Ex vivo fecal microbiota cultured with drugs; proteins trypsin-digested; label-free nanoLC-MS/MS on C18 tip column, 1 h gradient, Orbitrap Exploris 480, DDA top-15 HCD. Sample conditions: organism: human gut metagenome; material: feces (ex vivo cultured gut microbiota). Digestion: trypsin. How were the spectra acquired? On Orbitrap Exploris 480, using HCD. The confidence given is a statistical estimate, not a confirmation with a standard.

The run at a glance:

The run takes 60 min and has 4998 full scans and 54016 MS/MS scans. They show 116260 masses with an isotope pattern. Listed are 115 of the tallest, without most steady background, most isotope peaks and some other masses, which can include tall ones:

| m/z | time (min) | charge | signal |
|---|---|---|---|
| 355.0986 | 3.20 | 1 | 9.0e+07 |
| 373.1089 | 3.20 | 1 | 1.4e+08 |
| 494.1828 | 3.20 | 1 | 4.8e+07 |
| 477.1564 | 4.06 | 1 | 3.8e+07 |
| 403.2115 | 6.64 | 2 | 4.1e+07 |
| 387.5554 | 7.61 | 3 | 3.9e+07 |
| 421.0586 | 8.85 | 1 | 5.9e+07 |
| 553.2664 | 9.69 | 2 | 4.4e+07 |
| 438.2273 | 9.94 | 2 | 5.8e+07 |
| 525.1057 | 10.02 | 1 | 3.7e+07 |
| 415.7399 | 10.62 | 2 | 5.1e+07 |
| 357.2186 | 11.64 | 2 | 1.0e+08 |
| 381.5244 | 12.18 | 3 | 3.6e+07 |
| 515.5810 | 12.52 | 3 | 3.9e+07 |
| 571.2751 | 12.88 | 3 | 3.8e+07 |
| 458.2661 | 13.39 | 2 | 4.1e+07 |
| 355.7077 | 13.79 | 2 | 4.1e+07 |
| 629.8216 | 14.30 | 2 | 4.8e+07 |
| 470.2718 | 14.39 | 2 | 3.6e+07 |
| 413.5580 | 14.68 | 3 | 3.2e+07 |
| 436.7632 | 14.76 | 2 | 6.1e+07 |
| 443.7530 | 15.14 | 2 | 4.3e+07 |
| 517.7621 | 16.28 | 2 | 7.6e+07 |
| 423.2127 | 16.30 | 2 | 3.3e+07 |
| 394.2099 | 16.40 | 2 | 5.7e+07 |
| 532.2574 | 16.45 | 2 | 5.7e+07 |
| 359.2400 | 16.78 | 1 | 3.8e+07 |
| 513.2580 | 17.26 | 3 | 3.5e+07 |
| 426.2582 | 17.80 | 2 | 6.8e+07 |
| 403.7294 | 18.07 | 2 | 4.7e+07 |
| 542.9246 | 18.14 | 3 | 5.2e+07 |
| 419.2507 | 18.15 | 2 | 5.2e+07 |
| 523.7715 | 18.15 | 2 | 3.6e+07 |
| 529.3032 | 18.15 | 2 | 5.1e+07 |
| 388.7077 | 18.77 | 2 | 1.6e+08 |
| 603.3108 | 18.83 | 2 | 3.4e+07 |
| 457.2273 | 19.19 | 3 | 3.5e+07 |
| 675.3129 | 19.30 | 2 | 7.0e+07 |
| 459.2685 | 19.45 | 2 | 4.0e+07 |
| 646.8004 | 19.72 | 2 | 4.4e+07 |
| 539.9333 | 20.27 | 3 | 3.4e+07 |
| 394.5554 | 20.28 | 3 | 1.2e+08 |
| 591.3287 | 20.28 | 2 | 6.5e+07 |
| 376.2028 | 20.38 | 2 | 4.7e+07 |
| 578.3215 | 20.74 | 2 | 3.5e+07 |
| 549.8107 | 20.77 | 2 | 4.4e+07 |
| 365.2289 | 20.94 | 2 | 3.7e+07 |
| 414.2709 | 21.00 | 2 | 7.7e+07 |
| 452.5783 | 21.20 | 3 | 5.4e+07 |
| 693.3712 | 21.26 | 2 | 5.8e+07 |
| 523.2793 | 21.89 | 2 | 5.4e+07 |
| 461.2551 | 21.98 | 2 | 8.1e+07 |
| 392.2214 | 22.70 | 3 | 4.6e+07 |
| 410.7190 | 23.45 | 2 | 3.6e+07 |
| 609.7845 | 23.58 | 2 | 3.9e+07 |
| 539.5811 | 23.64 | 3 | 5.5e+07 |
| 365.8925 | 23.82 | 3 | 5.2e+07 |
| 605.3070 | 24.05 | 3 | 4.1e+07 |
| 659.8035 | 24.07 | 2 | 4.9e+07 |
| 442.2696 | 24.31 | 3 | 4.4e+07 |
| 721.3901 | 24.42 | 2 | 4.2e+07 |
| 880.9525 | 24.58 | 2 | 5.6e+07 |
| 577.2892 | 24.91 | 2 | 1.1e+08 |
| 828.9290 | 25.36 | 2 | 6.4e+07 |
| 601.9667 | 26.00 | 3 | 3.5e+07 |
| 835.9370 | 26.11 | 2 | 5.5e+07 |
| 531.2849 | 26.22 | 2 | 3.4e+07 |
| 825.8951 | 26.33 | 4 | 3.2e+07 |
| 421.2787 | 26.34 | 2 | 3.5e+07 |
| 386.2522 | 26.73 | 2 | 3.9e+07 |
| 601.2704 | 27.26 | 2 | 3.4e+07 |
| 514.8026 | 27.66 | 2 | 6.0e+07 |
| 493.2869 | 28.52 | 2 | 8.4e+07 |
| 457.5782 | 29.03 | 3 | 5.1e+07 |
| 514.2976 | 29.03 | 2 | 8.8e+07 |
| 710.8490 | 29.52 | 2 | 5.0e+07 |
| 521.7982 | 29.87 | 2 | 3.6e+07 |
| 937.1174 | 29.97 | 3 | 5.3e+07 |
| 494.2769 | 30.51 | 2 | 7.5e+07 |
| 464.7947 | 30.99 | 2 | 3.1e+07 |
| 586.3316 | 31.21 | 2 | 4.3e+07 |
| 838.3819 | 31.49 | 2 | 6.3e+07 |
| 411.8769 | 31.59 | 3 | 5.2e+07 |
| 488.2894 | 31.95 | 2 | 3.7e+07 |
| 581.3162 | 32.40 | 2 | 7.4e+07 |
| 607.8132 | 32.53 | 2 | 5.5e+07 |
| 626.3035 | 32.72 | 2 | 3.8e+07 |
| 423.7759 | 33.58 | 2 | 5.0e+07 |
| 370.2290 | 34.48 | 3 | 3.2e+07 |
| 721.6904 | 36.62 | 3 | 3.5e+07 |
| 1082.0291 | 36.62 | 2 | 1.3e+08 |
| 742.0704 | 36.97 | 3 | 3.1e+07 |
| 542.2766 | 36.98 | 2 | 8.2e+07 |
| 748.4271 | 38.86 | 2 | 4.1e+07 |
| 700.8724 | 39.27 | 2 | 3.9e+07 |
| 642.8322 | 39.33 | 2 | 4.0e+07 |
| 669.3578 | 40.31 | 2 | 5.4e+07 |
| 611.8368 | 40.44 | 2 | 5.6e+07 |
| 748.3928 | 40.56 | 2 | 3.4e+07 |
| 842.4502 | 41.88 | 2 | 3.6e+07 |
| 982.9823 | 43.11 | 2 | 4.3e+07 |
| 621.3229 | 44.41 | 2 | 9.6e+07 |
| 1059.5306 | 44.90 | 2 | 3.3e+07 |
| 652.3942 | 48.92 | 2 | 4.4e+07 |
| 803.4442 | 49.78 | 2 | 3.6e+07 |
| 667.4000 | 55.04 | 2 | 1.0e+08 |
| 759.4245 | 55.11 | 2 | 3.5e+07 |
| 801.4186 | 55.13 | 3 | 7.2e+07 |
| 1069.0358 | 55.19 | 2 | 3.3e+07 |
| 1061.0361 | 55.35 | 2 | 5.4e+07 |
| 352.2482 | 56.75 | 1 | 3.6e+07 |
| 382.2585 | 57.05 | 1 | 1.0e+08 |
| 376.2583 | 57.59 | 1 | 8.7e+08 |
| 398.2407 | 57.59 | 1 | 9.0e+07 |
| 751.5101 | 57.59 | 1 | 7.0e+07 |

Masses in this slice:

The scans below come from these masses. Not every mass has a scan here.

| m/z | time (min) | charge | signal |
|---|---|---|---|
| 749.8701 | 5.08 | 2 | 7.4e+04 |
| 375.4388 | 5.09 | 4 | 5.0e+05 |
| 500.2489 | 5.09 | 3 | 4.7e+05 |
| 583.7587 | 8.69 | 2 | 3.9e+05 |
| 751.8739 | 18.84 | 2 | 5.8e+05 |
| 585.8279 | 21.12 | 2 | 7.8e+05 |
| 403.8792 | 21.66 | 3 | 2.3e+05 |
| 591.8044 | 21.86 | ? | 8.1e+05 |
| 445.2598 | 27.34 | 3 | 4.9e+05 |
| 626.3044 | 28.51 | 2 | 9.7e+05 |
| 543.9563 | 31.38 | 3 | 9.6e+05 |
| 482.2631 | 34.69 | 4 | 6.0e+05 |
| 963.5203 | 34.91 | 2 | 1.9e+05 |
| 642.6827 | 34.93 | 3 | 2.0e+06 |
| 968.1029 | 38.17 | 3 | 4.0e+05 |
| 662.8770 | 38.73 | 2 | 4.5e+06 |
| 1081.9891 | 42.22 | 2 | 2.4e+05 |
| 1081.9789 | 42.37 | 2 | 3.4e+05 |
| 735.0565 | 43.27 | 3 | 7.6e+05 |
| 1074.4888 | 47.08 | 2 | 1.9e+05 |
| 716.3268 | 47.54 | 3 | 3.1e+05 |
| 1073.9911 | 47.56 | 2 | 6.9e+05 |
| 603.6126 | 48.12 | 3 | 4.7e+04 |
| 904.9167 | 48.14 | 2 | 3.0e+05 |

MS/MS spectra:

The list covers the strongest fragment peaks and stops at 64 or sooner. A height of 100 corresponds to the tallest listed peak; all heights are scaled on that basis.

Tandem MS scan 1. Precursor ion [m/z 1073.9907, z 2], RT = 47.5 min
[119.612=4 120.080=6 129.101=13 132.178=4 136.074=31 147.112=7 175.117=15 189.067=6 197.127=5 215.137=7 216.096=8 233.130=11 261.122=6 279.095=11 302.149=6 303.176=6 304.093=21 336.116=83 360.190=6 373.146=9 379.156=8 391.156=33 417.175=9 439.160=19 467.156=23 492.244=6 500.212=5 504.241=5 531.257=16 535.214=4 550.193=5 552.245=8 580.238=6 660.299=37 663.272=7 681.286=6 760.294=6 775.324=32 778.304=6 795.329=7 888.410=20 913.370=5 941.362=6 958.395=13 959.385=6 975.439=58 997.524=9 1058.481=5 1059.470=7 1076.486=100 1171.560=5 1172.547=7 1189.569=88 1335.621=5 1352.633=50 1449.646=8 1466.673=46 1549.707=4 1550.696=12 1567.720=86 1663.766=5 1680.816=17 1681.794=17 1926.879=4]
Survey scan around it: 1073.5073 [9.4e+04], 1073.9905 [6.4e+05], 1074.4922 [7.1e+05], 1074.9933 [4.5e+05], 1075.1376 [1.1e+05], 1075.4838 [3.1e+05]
Matches:
* YDGMITNYLTSLDENNQR | 0.99
Fragment annotation: imm. Y at 136.074, y1 at 175.117, internal GM at 189.067, internal IT-18 at 197.127, internal IT at 215.137, internal TN at 216.096, b2 at 279.095, internal GMI at 302.149, y2 at 303.176, internal DGM at 304.093, b3 at 336.116, internal TNY at 379.156, internal DGMI at 417.175, a4 at 439.160, b4 at 467.156, internal ITNY at 492.244, y4 at 531.257, a5 at 552.245, b5 at 580.238, y5 at 660.299, b6-18 at 663.272, b6 at 681.286, y6 at 775.324, b7-17 at 778.304, b7 at 795.329, y7 at 888.410, b8-17 at 941.362, b8 at 958.395, y8 at 975.439, y9-18 at 1058.481, y9-17 at 1059.470, y9 at 1076.486, y10-18 at 1171.560, y10-17 at 1172.547, y10 at 1189.569, y11 at 1352.633, y12-17 at 1449.646, y12 at 1466.673, y13-18 at 1549.707, y13-17 at 1550.696, y13 at 1567.720, y14-17 at 1663.766, y14 at 1680.816

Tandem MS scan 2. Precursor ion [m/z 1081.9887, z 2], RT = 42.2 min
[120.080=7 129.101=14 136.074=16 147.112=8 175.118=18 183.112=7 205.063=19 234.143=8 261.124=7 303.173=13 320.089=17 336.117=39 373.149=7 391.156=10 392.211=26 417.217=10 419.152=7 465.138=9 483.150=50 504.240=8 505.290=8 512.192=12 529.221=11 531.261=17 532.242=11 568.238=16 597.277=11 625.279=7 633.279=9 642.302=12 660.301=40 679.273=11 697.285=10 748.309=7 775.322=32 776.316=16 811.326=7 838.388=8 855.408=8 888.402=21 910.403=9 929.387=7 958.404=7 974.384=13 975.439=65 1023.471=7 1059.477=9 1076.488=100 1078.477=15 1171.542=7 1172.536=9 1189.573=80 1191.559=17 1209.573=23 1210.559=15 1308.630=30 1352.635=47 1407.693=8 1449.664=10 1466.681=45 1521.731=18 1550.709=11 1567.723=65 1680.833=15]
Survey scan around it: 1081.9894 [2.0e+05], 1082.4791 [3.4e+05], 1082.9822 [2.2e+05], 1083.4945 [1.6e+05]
Relative to scan 1, the neutral mass is about 16.00 Da heavier. Shared peaks include that scan's y6, y7, y8, y9, y10, y11, y12 and y13. Shifted by that mass: scan 1's b4 to 483.150, b6 to 697.285, b7 to 811.326, b8 to 974.384.
Matches:
* YDGM(ox)ITNYLTSLDENNQR | 0.99
Fragment annotation: imm. Y at 136.074, y1 at 175.118, internal GM(ox) at 205.063, internal M(ox)I at 261.124, y2 at 303.173, internal DGM(ox) at 320.089, b3 at 336.117, y3 at 417.217, b4-64 at 419.152, b4-18 at 465.138, b4 at 483.150, y4 at 531.261, b6-64 at 633.279, y5 at 660.301, b6-18 at 679.273, b6 at 697.285, y6 at 775.322, b7 at 811.326, y7 at 888.402, y8-17 at 958.404, b8 at 974.384, y8 at 975.439, b9-64 at 1023.471, y9 at 1076.488, y10-17 at 1172.536, y10 at 1189.573, y11 at 1352.635, y12-17 at 1449.664, y12 at 1466.681, y13-17 at 1550.709, y13 at 1567.723
Likely co-fragmented peptide: LGEDNINVVEGNEQFISASK (2+, m/z 1082.04): y1 at 147.112, y2 at 234.143, y4 at 392.211, y5 at 505.290, b5 at 529.221, b6 at 642.302, b8 at 855.408, y11 at 1209.573, y12 at 1308.630, y13 at 1407.693

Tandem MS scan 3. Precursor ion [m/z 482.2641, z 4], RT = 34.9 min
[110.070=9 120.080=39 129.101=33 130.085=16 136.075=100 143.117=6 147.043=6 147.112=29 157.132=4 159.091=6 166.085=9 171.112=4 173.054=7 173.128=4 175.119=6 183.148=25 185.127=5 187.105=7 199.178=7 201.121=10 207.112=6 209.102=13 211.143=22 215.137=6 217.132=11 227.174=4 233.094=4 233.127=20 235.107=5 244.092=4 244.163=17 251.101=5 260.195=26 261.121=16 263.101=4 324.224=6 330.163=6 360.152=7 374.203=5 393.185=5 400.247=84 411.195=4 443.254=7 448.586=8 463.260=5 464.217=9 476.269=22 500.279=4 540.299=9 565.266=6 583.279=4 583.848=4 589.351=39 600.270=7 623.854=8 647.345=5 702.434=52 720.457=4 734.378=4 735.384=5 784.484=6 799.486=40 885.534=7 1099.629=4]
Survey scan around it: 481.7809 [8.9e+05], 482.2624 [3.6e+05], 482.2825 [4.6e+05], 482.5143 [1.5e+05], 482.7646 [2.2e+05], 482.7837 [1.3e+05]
Matches:
* AHTTATPFDVTGLKELPK | 0.99
Fragment annotation: imm. H at 110.070, imm. F at 120.080, y1-18 at 129.101, y1-17 at 130.085, y1 at 147.112, b2 at 209.102, y2 at 244.163, internal PFD at 360.152, b4-18 at 393.185, b4 at 411.195, y12(3+) at 448.586, b5-18 at 464.217, b6-18 at 565.266, b6 at 583.279, y11(2+) at 623.854, y7 at 784.484, y8 at 885.534, y10 at 1099.629
Likely co-fragmented peptide: YPLISELK (2+, m/z 481.78): y2 at 260.195, b2 at 261.121, b3 at 374.203, y4 at 476.269, y5 at 589.351, y6 at 702.434, y7 at 799.486

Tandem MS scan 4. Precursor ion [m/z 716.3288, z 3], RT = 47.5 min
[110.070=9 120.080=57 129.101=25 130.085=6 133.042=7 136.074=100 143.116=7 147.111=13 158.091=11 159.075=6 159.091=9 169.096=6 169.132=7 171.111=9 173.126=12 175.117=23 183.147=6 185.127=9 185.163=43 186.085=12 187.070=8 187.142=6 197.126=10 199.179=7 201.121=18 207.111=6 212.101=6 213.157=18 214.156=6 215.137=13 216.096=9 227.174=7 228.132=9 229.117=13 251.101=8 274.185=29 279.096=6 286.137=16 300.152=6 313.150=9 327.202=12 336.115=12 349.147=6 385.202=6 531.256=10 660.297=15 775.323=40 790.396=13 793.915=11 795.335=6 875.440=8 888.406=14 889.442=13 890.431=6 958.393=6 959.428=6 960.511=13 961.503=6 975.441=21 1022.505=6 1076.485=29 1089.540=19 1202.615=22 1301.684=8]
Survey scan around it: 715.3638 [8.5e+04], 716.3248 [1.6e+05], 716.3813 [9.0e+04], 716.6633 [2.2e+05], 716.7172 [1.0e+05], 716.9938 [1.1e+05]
The same neutral mass as scan 1, at another charge and at about the same time. The peaks in common include scan 1's b8, y1, y4, y5, y6, y7, y8 and y9.
Matches:
* YDGMITNYLTSLDENNQR | 0.99
Fragment annotation: imm. Y at 136.074, y1-17 at 158.091, y1 at 175.117, a2 at 251.101, b2 at 279.096, b3 at 336.115, y4 at 531.256, y5 at 660.297, y6 at 775.323, b7 at 795.335, y7 at 888.406, b8 at 958.393, y8 at 975.441, y9 at 1076.485
Likely co-fragmented peptide: LVNAYGEVVIEAVSKGEDVR (3+, m/z 716.38): b2 at 213.157, y2 at 274.185, b3 at 327.202, y7 at 790.396, y10 at 1089.540, y12 at 1301.684

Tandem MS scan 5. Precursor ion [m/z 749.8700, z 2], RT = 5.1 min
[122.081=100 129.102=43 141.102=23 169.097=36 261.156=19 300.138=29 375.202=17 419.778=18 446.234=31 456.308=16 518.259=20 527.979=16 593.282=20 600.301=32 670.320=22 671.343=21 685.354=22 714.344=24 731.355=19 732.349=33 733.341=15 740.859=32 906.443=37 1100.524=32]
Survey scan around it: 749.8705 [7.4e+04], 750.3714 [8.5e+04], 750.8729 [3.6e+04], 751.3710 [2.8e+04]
Matches:
* APMVGHHVSHANNK | 0.99
Fragment annotation: y1-18 at 129.102, a2 at 141.102, b2 at 169.097, y2 at 261.156, b3 at 300.138, y3 at 375.202, y4 at 446.234, b10-18(2+) at 518.259, b6 at 593.282, y11(2+) at 600.301, y6 at 670.320, y13(2+) at 714.344, parent-18(2+) at 740.859, y8 at 906.443, y10 at 1100.524

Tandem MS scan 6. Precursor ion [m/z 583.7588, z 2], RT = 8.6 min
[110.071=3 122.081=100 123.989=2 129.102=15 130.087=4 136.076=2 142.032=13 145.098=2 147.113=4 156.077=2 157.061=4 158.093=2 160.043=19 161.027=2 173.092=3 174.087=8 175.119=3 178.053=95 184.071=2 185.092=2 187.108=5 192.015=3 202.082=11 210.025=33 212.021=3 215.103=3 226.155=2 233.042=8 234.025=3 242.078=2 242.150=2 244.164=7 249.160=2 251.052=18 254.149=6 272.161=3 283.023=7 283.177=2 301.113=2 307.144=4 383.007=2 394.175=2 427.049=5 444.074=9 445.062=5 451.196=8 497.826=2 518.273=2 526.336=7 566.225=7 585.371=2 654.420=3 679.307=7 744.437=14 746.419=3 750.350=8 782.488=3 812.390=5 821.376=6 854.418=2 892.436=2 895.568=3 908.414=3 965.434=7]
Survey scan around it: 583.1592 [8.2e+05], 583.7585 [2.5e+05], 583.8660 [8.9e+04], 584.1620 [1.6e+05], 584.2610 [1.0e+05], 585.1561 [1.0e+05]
Matches:
* NSGSAALDGSC(cam)K | 0.99
Fragment annotation: y1-18 at 129.102, y1-17 at 130.087, y1 at 147.113, a2 at 174.087, b2-18 at 184.071, b2 at 202.082, b3-17 at 242.078, y2 at 307.144, y3 at 394.175, y4 at 451.196, y5 at 566.225, y6 at 679.307, y7 at 750.350, y8 at 821.376, y9 at 908.414, y10 at 965.434

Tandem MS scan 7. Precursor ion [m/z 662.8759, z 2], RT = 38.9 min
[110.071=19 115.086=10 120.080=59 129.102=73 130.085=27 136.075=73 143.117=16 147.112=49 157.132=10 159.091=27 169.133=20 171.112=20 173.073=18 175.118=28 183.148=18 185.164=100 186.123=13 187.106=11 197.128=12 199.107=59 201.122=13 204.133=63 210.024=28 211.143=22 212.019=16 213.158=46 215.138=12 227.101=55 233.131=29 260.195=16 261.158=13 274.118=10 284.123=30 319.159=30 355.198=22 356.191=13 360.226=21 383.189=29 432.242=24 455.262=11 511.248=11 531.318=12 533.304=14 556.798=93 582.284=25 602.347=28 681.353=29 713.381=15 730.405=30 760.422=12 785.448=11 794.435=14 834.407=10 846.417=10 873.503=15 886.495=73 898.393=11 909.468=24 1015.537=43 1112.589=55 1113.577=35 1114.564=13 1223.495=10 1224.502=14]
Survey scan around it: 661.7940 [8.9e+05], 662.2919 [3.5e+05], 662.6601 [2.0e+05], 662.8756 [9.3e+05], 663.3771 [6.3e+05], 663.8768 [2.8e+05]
Matches:
* VLPEGVQAVIDGK | 0.99
Fragment annotation: y1-18 at 129.102, y1-17 at 130.085, internal AV-28 at 143.117, y1 at 147.112, internal AV at 171.112, internal LP-28 at 183.148, a2 at 185.164, y2-18 at 186.123, y2-17 at 187.106, internal PE-28 at 199.107, y2 at 204.133, internal LP at 211.143, b2 at 213.158, internal PE at 227.101, internal PEG at 284.123, y3 at 319.159, internal GVQA at 356.191, internal PEGV at 383.189, y4 at 432.242, internal PEGVQ at 511.248, y11(2+) at 556.798, internal PEGVQA at 582.284, y6 at 602.347, y7-17 at 713.381, y7 at 730.405, b8 at 794.435, y9 at 886.495, y10 at 1015.537, y11 at 1112.589

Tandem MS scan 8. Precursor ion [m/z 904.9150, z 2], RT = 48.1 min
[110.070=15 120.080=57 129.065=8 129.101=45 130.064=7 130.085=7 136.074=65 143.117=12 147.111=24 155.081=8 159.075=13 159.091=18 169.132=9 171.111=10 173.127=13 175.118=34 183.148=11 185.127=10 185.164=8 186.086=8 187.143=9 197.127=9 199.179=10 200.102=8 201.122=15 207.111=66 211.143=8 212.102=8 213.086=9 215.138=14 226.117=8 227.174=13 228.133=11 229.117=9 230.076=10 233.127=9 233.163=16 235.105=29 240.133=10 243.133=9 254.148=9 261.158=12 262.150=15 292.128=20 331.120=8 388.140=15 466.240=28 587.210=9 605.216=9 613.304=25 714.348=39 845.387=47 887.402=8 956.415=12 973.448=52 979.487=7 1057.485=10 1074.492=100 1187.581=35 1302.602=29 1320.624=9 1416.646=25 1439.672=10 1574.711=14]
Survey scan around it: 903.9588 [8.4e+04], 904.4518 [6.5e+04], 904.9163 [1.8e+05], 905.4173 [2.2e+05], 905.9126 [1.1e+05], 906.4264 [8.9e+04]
Matches:
* SFGTNDLTQMTFGFSR | 0.99
Fragment annotation: imm. F at 120.080, internal GT at 159.075, y1 at 175.118, internal LT-28 at 187.143, internal LT-18 at 197.127, internal DL-28 at 201.122, a2 at 207.111, internal LT at 215.138, internal DL at 229.117, internal ND at 230.076, b2 at 235.105, y2 at 262.150, b3 at 292.128, internal TND at 331.120, y4 at 466.240, b6-17 at 605.216, y5 at 613.304, y6 at 714.348, y7 at 845.387, y8-17 at 956.415, y8 at 973.448, y9-17 at 1057.485, y9 at 1074.492, y10 at 1187.581, y11 at 1302.602, y12 at 1416.646, y14 at 1574.711

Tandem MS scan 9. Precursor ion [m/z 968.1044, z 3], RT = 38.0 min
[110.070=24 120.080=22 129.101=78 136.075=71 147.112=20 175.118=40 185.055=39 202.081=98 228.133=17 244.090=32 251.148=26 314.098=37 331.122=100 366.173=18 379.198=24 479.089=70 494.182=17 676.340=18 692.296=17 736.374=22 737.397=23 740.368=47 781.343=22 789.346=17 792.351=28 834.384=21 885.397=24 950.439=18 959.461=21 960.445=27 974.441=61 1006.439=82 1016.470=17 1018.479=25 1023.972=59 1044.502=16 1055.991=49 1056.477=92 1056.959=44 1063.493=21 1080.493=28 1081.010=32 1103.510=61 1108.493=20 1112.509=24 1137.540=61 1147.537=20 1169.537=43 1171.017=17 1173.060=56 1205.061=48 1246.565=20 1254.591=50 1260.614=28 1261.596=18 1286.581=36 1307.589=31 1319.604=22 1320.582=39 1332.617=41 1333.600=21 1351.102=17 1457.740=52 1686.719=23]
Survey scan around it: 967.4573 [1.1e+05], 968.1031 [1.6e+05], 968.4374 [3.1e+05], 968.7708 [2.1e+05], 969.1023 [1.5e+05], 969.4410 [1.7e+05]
Matches:
* SNEYANLVGGERYEPDEENPM(ox)LGFR | 0.90
Fragment annotation: imm. F at 120.080, imm. Y at 136.075, y1 at 175.118, b2-17 at 185.055, b2 at 202.081, internal GGE at 244.090, b3-17 at 314.098, b3 at 331.122, b4 at 494.182, y6 at 736.374, b7 at 792.351, y17-64(2+) at 974.441, y17(2+) at 1006.439, y9-64 at 1044.502, y19-18(2+) at 1103.510, y9 at 1108.493, y19(2+) at 1112.509, y20-64(2+) at 1137.540, y20(2+) at 1169.537, y21-64(2+) at 1173.060, y21(2+) at 1205.061, y22-64(2+) at 1254.591, y22(2+) at 1286.581, y11 at 1320.582, y23(2+) at 1351.102

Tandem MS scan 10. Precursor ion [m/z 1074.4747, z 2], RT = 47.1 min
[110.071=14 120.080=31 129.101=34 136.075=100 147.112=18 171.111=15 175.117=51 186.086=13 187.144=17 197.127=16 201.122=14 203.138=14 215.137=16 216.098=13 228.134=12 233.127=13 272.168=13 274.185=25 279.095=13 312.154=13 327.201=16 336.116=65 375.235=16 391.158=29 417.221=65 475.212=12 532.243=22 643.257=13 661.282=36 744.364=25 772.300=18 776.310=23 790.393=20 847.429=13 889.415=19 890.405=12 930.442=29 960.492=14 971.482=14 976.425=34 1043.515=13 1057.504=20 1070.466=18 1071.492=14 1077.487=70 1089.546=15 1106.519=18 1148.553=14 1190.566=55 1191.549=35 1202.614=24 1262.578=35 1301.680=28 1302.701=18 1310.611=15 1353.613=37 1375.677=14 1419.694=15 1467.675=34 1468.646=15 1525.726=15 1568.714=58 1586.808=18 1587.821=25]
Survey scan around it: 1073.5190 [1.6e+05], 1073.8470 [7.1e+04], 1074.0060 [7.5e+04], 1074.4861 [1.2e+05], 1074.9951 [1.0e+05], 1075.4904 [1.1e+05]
Against scan 1, this peptide measures about 0.97 Da heavier. Recurring here: scan 1's b2, b3 and y1. Moved by the same mass: scan 1's y5 to 661.282, y6 to 776.310, y8 to 976.425, y11 to 1353.613, y13 to 1568.714.
Matches:
* YDGMITNYLTSLDEN(deam)NQR | 0.95
Fragment annotation: imm. Y at 136.075, y1 at 175.117, internal IT-28 at 187.144, internal IT-18 at 197.127, internal SL at 201.122, internal IT at 215.137, internal TN at 216.098, b2 at 279.095, b3 at 336.116, y3 at 417.221, y4 at 532.243, y5 at 661.282, y6 at 776.310, y7 at 889.415, y8 at 976.425, b9 at 1071.492, y9 at 1077.487, y10 at 1190.566, y11 at 1353.613, y12 at 1467.675, y13 at 1568.714

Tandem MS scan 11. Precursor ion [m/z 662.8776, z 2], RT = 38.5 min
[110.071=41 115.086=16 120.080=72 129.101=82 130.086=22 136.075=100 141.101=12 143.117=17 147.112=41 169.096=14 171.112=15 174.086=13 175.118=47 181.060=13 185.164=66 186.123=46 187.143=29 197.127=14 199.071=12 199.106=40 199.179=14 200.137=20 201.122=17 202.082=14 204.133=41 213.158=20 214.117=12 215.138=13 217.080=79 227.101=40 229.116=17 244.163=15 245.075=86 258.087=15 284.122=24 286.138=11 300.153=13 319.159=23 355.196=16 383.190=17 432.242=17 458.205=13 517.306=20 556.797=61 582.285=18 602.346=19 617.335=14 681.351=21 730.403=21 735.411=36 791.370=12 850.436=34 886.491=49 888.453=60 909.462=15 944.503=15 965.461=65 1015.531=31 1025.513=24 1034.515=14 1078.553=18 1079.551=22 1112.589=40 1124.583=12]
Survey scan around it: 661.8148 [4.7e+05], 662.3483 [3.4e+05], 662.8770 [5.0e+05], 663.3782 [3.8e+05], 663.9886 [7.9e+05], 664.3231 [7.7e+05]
Same precursor as scan 7 and at about the same time. Shared peaks include scan 7's y3, y4, y6, y7, y9, y10, y11 and y11(2+).
Matches:
* VLPEGVQAVIDGK | 0.99
Fragment annotation: y1-18 at 129.101, y1-17 at 130.086, y1 at 147.112, a2 at 185.164, y2-18 at 186.123, y2 at 204.133, b2 at 213.158, internal PEG at 284.122, internal EGV at 286.138, y3 at 319.159, internal PEGV at 383.190, y4 at 432.242, y11(2+) at 556.797, internal PEGVQA at 582.285, y6 at 602.346, y7 at 730.403, y9 at 886.491, y10 at 1015.531, y11 at 1112.589
Likely co-fragmented peptide: DEIDDAFTQLR (2+, m/z 661.81): y1 at 175.118, b2 at 245.075, y4 at 517.306, y6 at 735.411, y7 at 850.436, y8 at 965.461

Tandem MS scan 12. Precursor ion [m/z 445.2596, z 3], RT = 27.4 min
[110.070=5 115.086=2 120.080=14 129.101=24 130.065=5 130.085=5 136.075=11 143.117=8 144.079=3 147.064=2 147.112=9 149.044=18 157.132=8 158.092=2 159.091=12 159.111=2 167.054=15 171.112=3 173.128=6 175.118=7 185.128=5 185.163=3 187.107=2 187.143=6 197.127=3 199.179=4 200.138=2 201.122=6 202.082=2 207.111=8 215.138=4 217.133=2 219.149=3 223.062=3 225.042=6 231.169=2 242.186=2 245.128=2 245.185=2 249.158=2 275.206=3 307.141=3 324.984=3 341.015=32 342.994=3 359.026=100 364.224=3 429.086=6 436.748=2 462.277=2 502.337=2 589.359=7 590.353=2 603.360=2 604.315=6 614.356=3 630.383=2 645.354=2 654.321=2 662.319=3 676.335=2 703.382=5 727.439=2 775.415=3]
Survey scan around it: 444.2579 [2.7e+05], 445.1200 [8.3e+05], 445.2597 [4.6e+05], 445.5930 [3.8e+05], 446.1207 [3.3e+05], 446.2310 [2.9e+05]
Matches: no peptide assigned

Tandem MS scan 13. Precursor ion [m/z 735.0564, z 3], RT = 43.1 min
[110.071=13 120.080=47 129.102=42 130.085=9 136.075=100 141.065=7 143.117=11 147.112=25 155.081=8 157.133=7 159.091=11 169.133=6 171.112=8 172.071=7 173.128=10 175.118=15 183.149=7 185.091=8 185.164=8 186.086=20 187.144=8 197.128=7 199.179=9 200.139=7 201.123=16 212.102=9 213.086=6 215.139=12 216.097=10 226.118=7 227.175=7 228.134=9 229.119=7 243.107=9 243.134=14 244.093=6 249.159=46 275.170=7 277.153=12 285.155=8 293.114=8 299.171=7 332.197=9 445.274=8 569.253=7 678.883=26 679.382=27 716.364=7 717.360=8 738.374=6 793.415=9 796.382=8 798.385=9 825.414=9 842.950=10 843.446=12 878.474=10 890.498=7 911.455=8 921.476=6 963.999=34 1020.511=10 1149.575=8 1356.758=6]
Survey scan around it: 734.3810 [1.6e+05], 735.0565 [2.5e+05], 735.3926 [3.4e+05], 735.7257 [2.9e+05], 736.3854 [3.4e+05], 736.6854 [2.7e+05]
Matches:
* YLGNAVNDPERPFTAILGGAK | 0.90
Fragment annotation: imm. F at 120.080, y1-18 at 129.102, y1-17 at 130.085, imm. Y at 136.075, internal LG-28 at 143.117, y1 at 147.112, internal LG at 171.112, internal GN at 172.071, internal DP-28 at 185.091, internal NA at 186.086, internal IL-28 at 199.179, y2-18 at 200.139, y2-17 at 201.123, internal DP at 213.086, internal IL at 227.175, internal LGG at 228.134, internal GNA at 243.107, a2 at 249.159, y3 at 275.170, b2 at 277.153, internal LGN at 285.155, internal LGGA at 299.171, y5 at 445.274, y13(2+) at 678.883, y13(2+) 13C at 679.382, y15(2+) at 793.415, y16(2+) at 842.950, y16(2+) 13C at 843.446, y17(2+) at 878.474, y19(2+) at 963.999, b20-17(2+) at 1020.511, y13 at 1356.758

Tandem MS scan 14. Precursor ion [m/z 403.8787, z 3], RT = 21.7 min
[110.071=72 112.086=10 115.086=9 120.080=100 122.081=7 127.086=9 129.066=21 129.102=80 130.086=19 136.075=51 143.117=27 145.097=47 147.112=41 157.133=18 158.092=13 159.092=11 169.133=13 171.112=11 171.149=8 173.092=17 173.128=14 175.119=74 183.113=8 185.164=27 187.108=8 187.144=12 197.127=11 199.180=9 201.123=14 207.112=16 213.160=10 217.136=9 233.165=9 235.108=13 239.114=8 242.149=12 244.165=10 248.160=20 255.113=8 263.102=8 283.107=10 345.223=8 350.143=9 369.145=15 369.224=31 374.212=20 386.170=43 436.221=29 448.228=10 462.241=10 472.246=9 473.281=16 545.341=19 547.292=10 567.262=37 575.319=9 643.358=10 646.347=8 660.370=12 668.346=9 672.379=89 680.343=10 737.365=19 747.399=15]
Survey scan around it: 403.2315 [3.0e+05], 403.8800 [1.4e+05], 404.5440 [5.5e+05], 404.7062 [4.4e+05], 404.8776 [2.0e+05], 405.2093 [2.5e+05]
Matches:
* EYGISDRTLR | 0.90
Fragment annotation: imm. R-17 at 112.086, imm. Y at 136.075, y1-17 at 158.092, y1 at 175.119, y6(2+) at 374.212, y4 at 545.341, y5-17 at 643.358, y5 at 660.370, y6 at 747.399

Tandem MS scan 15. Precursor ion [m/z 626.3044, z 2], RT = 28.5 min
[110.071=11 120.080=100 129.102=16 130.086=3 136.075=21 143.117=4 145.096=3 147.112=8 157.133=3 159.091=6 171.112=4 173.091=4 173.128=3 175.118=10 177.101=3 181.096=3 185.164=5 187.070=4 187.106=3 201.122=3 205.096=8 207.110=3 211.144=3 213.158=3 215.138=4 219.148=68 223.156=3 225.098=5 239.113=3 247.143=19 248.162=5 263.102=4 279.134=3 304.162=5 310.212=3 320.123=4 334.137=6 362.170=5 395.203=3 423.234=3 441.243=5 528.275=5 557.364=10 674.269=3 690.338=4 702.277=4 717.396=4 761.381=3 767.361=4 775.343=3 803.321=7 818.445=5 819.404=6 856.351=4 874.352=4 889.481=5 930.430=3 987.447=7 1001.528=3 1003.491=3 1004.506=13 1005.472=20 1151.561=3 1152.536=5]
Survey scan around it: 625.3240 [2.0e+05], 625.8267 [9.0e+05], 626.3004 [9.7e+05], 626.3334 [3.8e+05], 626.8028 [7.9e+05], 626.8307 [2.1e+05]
Matches:
* VFGEYQSHTAL | 0.99
Fragment annotation: imm. H at 110.071, imm. F at 120.080, imm. Y at 136.075, internal TA-28 at 145.096, internal TA at 173.091, internal FG-28 at 177.101, internal GE at 187.070, internal FG at 205.096, a2 at 219.148, internal SH at 225.098, internal HT at 239.113, b2 at 247.143, b3 at 304.162, internal FGE at 334.137, y4-18 at 423.234, y4 at 441.243, y5 at 528.275, y7 at 819.404, y8-18 at 930.430, y9-18 at 987.447, y9 at 1005.472, y10 at 1152.536

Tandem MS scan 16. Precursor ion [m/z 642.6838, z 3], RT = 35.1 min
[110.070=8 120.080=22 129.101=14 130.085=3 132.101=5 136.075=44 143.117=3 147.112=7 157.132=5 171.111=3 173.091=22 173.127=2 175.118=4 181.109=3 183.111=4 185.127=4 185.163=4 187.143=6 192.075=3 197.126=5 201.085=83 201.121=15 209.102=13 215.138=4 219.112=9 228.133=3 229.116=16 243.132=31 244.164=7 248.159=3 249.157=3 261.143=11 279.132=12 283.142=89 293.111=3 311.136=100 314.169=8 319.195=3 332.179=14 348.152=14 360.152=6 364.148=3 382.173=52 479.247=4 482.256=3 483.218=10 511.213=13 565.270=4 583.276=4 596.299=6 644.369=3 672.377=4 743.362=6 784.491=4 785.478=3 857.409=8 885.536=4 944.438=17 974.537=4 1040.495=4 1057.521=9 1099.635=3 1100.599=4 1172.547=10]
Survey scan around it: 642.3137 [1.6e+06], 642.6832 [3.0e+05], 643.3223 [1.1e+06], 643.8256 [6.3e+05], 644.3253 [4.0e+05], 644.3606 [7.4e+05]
The same neutral mass as scan 3, in a different charge state and at about the same time. Shared peaks include that scan's b2, b6, y1, y2, y7, y8 and y10.
Matches:
* AHTTATPFDVTGLKELPK | 0.90
Fragment annotation: imm. H at 110.070, imm. F at 120.080, y1-18 at 129.101, y1-17 at 130.085, y1 at 147.112, a2 at 181.109, b2 at 209.102, y2 at 244.164, b6-18(2+) at 283.142, internal PFD at 360.152, b6-18 at 565.270, b6 at 583.276, y12(2+) at 672.377, y7 at 784.491, y8 at 885.536, y10 at 1099.635

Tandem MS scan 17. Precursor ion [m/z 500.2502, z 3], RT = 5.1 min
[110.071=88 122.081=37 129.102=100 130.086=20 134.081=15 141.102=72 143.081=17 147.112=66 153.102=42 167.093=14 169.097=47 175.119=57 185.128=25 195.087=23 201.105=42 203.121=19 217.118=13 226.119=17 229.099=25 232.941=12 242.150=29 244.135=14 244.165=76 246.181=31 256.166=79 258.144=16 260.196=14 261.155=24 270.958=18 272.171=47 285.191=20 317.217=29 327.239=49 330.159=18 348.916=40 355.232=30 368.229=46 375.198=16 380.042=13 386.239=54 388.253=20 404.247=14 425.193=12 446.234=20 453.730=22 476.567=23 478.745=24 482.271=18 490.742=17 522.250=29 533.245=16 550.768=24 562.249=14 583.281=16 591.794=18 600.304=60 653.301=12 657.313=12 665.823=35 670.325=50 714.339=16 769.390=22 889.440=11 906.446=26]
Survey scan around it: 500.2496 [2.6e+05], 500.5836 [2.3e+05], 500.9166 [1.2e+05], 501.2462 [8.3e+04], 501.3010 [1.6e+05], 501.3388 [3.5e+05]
The same neutral mass as scan 5, in a different charge state and at about the same time. Shared peaks include scan 5's b2, y2, y3, y4, y6, y8 and y11(2+).
Matches:
* APMVGHHVSHANNK | 0.99
Fragment annotation: imm. H at 110.071, y1-18 at 129.102, y1-17 at 130.086, a2 at 141.102, y1 at 147.112, b2 at 169.097, y2 at 261.155, y3 at 375.198, internal MVGH at 425.193, y4 at 446.234, y8(2+) at 453.730, y13(3+) at 476.567, internal PMVGH at 522.250, y10(2+) at 550.768, y11-17(2+) at 591.794, y11(2+) at 600.304, y6-17 at 653.301, y12-17(2+) at 657.313, y12(2+) at 665.823, y6 at 670.325, y7 at 769.390, y8 at 906.446

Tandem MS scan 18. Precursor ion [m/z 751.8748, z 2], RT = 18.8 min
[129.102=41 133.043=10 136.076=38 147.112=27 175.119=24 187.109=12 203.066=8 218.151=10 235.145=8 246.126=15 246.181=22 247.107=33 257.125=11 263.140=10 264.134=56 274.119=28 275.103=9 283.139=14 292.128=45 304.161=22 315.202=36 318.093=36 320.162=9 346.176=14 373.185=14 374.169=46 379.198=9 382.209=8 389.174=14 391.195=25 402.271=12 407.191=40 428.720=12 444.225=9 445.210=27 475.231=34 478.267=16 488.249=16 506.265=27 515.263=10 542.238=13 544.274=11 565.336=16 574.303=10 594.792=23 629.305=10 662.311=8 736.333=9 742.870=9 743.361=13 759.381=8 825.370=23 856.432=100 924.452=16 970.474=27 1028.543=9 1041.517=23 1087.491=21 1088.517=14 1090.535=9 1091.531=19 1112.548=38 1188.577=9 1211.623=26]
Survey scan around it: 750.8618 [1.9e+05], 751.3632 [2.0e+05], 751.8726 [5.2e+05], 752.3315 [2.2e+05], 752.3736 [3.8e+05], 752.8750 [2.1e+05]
Matches:
* QYVAANPGQVC(cam)PAK | 0.99
Fragment annotation: y1-18 at 129.102, imm. C(cam) at 133.043, imm. Y at 136.076, y1 at 147.112, y2 at 218.151, internal YV-28 at 235.145, internal AAN at 257.125, internal YV at 263.140, a2 at 264.134, b2-18 at 274.119, b2-17 at 275.103, internal ANP at 283.139, b2 at 292.128, y3 at 315.202, b3-18 at 373.185, b3-17 at 374.169, internal PGQV at 382.209, b3 at 391.195, y8(2+) at 428.720, b4-18 at 444.225, b4-17 at 445.210, y4 at 475.231, b5-18 at 515.263, internal PGQVC(cam) at 542.238, y5 at 574.303, b6-18 at 629.305, parent-18(2+) at 742.870, parent-17(2+) at 743.361, y7 at 759.381, y8 at 856.432, y9 at 970.474, y10 at 1041.517, y11 at 1112.548, y12 at 1211.623

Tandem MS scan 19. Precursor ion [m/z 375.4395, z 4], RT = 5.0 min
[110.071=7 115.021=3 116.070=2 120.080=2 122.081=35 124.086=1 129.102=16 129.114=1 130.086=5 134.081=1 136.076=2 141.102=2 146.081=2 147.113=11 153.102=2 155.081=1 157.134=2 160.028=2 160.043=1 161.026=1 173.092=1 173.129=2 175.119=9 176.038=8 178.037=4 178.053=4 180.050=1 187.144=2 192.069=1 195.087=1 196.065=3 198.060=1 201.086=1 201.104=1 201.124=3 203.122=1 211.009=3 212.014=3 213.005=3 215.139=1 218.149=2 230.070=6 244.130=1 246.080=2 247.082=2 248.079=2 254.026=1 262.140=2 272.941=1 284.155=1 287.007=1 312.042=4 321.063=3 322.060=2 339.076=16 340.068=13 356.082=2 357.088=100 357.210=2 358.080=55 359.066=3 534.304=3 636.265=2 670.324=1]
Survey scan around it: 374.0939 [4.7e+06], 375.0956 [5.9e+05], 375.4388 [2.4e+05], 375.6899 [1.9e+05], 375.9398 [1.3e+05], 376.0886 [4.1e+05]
Matches:
* APMVGHHVSHANNK | 0.60
Fragment annotation: imm. H at 110.071, y1-18 at 129.102, y1-17 at 130.086, a2 at 141.102, y1 at 147.113, y2-17 at 244.130, y6 at 670.324

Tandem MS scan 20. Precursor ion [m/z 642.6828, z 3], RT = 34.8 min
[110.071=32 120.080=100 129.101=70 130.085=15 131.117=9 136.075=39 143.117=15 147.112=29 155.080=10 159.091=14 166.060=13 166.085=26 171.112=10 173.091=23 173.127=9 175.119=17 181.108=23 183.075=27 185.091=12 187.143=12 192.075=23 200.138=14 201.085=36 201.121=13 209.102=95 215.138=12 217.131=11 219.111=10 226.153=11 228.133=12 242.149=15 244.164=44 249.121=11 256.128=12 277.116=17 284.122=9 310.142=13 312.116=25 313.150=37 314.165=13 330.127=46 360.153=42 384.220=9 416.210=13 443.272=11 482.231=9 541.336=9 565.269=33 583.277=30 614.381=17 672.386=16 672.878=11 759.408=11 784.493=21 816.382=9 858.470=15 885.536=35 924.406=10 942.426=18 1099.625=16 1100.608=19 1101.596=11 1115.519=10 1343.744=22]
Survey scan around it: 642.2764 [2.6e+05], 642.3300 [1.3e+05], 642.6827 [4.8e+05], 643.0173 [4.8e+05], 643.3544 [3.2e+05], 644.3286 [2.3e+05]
Same neutral mass as scan 3, in a different charge state and at about the same time. The peaks in common include scan 3's b2, b6, y1, y2, y7, y8 and y10.
Matches:
* AHTTATPFDVTGLKELPK | 0.99
Fragment annotation: imm. H at 110.071, imm. F at 120.080, y1-18 at 129.101, y1-17 at 130.085, internal GL-28 at 143.117, y1 at 147.112, internal TA-18 at 155.080, internal GL at 171.112, internal TA at 173.091, internal VT-28 at 173.127, a2 at 181.108, internal VT at 201.121, b2 at 209.102, y2-18 at 226.153, y2 at 244.164, internal PFD at 360.153, y8(2+) at 443.272, b5 at 482.231, b6-18 at 565.269, b6 at 583.277, y5 at 614.381, y12(2+) at 672.386, y7 at 784.493, y8 at 885.536, b9-18 at 924.406, b9 at 942.426, y10 at 1099.625, y12 at 1343.744

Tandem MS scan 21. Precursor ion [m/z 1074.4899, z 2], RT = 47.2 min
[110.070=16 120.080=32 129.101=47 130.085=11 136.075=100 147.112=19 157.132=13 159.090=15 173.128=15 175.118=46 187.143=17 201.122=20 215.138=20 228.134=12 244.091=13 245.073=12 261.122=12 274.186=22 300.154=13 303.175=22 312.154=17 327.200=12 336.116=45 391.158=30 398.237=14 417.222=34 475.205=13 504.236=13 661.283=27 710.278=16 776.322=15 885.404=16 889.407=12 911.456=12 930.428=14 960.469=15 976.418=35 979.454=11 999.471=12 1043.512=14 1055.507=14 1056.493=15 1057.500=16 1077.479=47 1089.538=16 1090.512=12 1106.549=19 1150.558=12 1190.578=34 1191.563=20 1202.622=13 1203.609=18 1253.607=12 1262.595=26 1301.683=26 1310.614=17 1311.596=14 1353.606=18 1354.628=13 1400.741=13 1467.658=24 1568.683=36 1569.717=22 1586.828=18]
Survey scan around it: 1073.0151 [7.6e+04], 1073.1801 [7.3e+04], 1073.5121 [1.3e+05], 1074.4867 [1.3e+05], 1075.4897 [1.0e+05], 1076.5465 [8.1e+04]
The same precursor as scan 10 and at about the same time. The peaks in common include scan 10's y6, y7, y8, y9, y10, y11, y12 and y13.
Matches:
* YDGMITNYLTSLDEN(deam)NQR | 0.75
* YDGMITNYLTSLDENN(deam)QR | 0.15
Fragment annotation for the first candidate: imm. Y at 136.075, y1 at 175.118, y2 at 303.175, b3 at 336.116, y3 at 417.222, y5 at 661.283, y6 at 776.322, y7 at 889.407, y8 at 976.418, y9 at 1077.479, y10 at 1190.578, y11 at 1353.606, b12-18 at 1354.628, y12 at 1467.658, y13 at 1568.683

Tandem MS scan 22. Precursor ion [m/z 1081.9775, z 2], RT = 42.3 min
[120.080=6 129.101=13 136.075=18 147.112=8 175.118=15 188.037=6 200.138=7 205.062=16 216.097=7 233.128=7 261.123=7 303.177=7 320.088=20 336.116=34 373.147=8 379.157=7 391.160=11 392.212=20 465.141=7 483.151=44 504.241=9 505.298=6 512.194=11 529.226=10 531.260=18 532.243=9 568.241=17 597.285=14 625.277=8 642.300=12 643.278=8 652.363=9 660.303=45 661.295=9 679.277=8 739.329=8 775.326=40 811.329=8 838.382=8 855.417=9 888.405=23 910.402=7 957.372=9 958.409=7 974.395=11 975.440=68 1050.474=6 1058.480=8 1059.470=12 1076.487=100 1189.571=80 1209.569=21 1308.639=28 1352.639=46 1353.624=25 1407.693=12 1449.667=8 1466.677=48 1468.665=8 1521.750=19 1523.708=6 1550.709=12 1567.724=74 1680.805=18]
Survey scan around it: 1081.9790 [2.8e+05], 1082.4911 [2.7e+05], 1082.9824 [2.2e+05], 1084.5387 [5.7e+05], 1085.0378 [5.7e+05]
Same precursor as scan 2 and at about the same time. The peaks in common include scan 2's y6, y7, y8, y9, y10, y11, y12 and y13.
Matches:
* YDGM(ox)ITNYLTSLDENNQR | 0.90
Fragment annotation: imm. Y at 136.075, y1 at 175.118, internal GM(ox) at 205.062, internal TN at 216.097, internal M(ox)I-28 at 233.128, internal M(ox)I at 261.123, y2 at 303.177, internal DGM(ox) at 320.088, b3 at 336.116, internal TNY at 379.157, b4-18 at 465.141, b4 at 483.151, y4 at 531.260, y5-17 at 643.278, y5 at 660.303, b6-18 at 679.277, y6 at 775.326, b7 at 811.329, y7 at 888.405, y8-17 at 958.409, b8 at 974.395, y8 at 975.440, y9-18 at 1058.480, y9-17 at 1059.470, y9 at 1076.487, y10 at 1189.571, y11 at 1352.639, y12-17 at 1449.667, y12 at 1466.677, y13-17 at 1550.709, y13 at 1567.724, y14 at 1680.805
Likely co-fragmented peptide: LGEDNINVVEGNEQFISASK (2+, m/z 1082.04): y1 at 147.112, y4 at 392.212, y5 at 505.298, y6 at 652.363, b8 at 855.417, y11 at 1209.569, y12 at 1308.639, y13 at 1407.693, y14 at 1521.750

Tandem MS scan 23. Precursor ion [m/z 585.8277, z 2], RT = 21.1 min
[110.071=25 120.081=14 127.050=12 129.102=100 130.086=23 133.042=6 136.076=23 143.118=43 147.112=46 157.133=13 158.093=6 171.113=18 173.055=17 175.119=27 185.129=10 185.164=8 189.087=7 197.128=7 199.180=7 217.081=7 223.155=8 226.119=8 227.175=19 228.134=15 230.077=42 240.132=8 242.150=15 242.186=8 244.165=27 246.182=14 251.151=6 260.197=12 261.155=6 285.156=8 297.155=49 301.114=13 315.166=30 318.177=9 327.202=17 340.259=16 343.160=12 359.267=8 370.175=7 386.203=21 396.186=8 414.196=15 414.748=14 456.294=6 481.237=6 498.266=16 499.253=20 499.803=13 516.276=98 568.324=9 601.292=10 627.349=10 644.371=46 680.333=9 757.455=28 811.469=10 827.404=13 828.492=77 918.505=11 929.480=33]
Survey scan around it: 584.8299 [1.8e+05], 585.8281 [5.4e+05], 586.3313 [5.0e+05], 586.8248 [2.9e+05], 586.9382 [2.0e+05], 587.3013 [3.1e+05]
Matches:
* GDGIAIKPTGNK | 0.99
Fragment annotation: y1-18 at 129.102, y1-17 at 130.086, internal GI-28 at 143.118, y1 at 147.112, internal IA-28 at 157.133, internal GI at 171.113, b2 at 173.055, internal IA at 185.129, b3 at 230.077, internal GIA at 242.150, internal IK at 242.186, y2 at 261.155, a4 at 315.166, y3 at 318.177, internal KPT at 327.202, b4 at 343.160, a5 at 386.203, b5-18 at 396.186, b5 at 414.196, y8(2+) at 414.748, y5-18 at 498.266, y5-17 at 499.253, y10(2+) at 499.803, y5 at 516.276, y6-17 at 627.349, y6 at 644.371, y7 at 757.455, y8-17 at 811.469, y8 at 828.492

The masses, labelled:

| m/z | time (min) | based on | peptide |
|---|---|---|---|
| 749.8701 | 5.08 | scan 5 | APMVGHHVSHANNK |
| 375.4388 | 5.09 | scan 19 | APMVGHHVSHANNK (uncertain) |
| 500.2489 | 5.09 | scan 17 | APMVGHHVSHANNK |
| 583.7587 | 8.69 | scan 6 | NSGSAALDGSC(cam)K |
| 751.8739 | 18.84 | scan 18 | QYVAANPGQVC(cam)PAK |
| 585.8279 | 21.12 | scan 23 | GDGIAIKPTGNK |
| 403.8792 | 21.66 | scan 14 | EYGISDRTLR |
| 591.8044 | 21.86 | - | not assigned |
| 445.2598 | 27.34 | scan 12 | not assigned |
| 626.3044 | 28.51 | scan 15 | VFGEYQSHTAL |
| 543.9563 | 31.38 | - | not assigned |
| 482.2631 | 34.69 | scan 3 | AHTTATPFDVTGLKELPK |
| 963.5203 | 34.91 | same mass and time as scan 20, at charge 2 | AHTTATPFDVTGLKELPK |
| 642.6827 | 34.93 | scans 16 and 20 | AHTTATPFDVTGLKELPK |
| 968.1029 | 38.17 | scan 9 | SNEYANLVGGERYEPDEENPM(ox)LGFR |
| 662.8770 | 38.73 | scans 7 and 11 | VLPEGVQAVIDGK |
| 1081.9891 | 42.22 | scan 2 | YDGM(ox)ITNYLTSLDENNQR |
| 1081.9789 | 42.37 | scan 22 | YDGM(ox)ITNYLTSLDENNQR |
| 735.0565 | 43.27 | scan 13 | YLGNAVNDPERPFTAILGGAK |
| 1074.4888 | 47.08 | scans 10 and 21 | YDGMITNYLTSLDEN(deam)NQR |
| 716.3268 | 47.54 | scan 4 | YDGMITNYLTSLDENNQR |
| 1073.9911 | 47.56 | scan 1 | YDGMITNYLTSLDENNQR |
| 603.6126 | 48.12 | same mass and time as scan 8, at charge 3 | SFGTNDLTQMTFGFSR |
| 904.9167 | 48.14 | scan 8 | SFGTNDLTQMTFGFSR |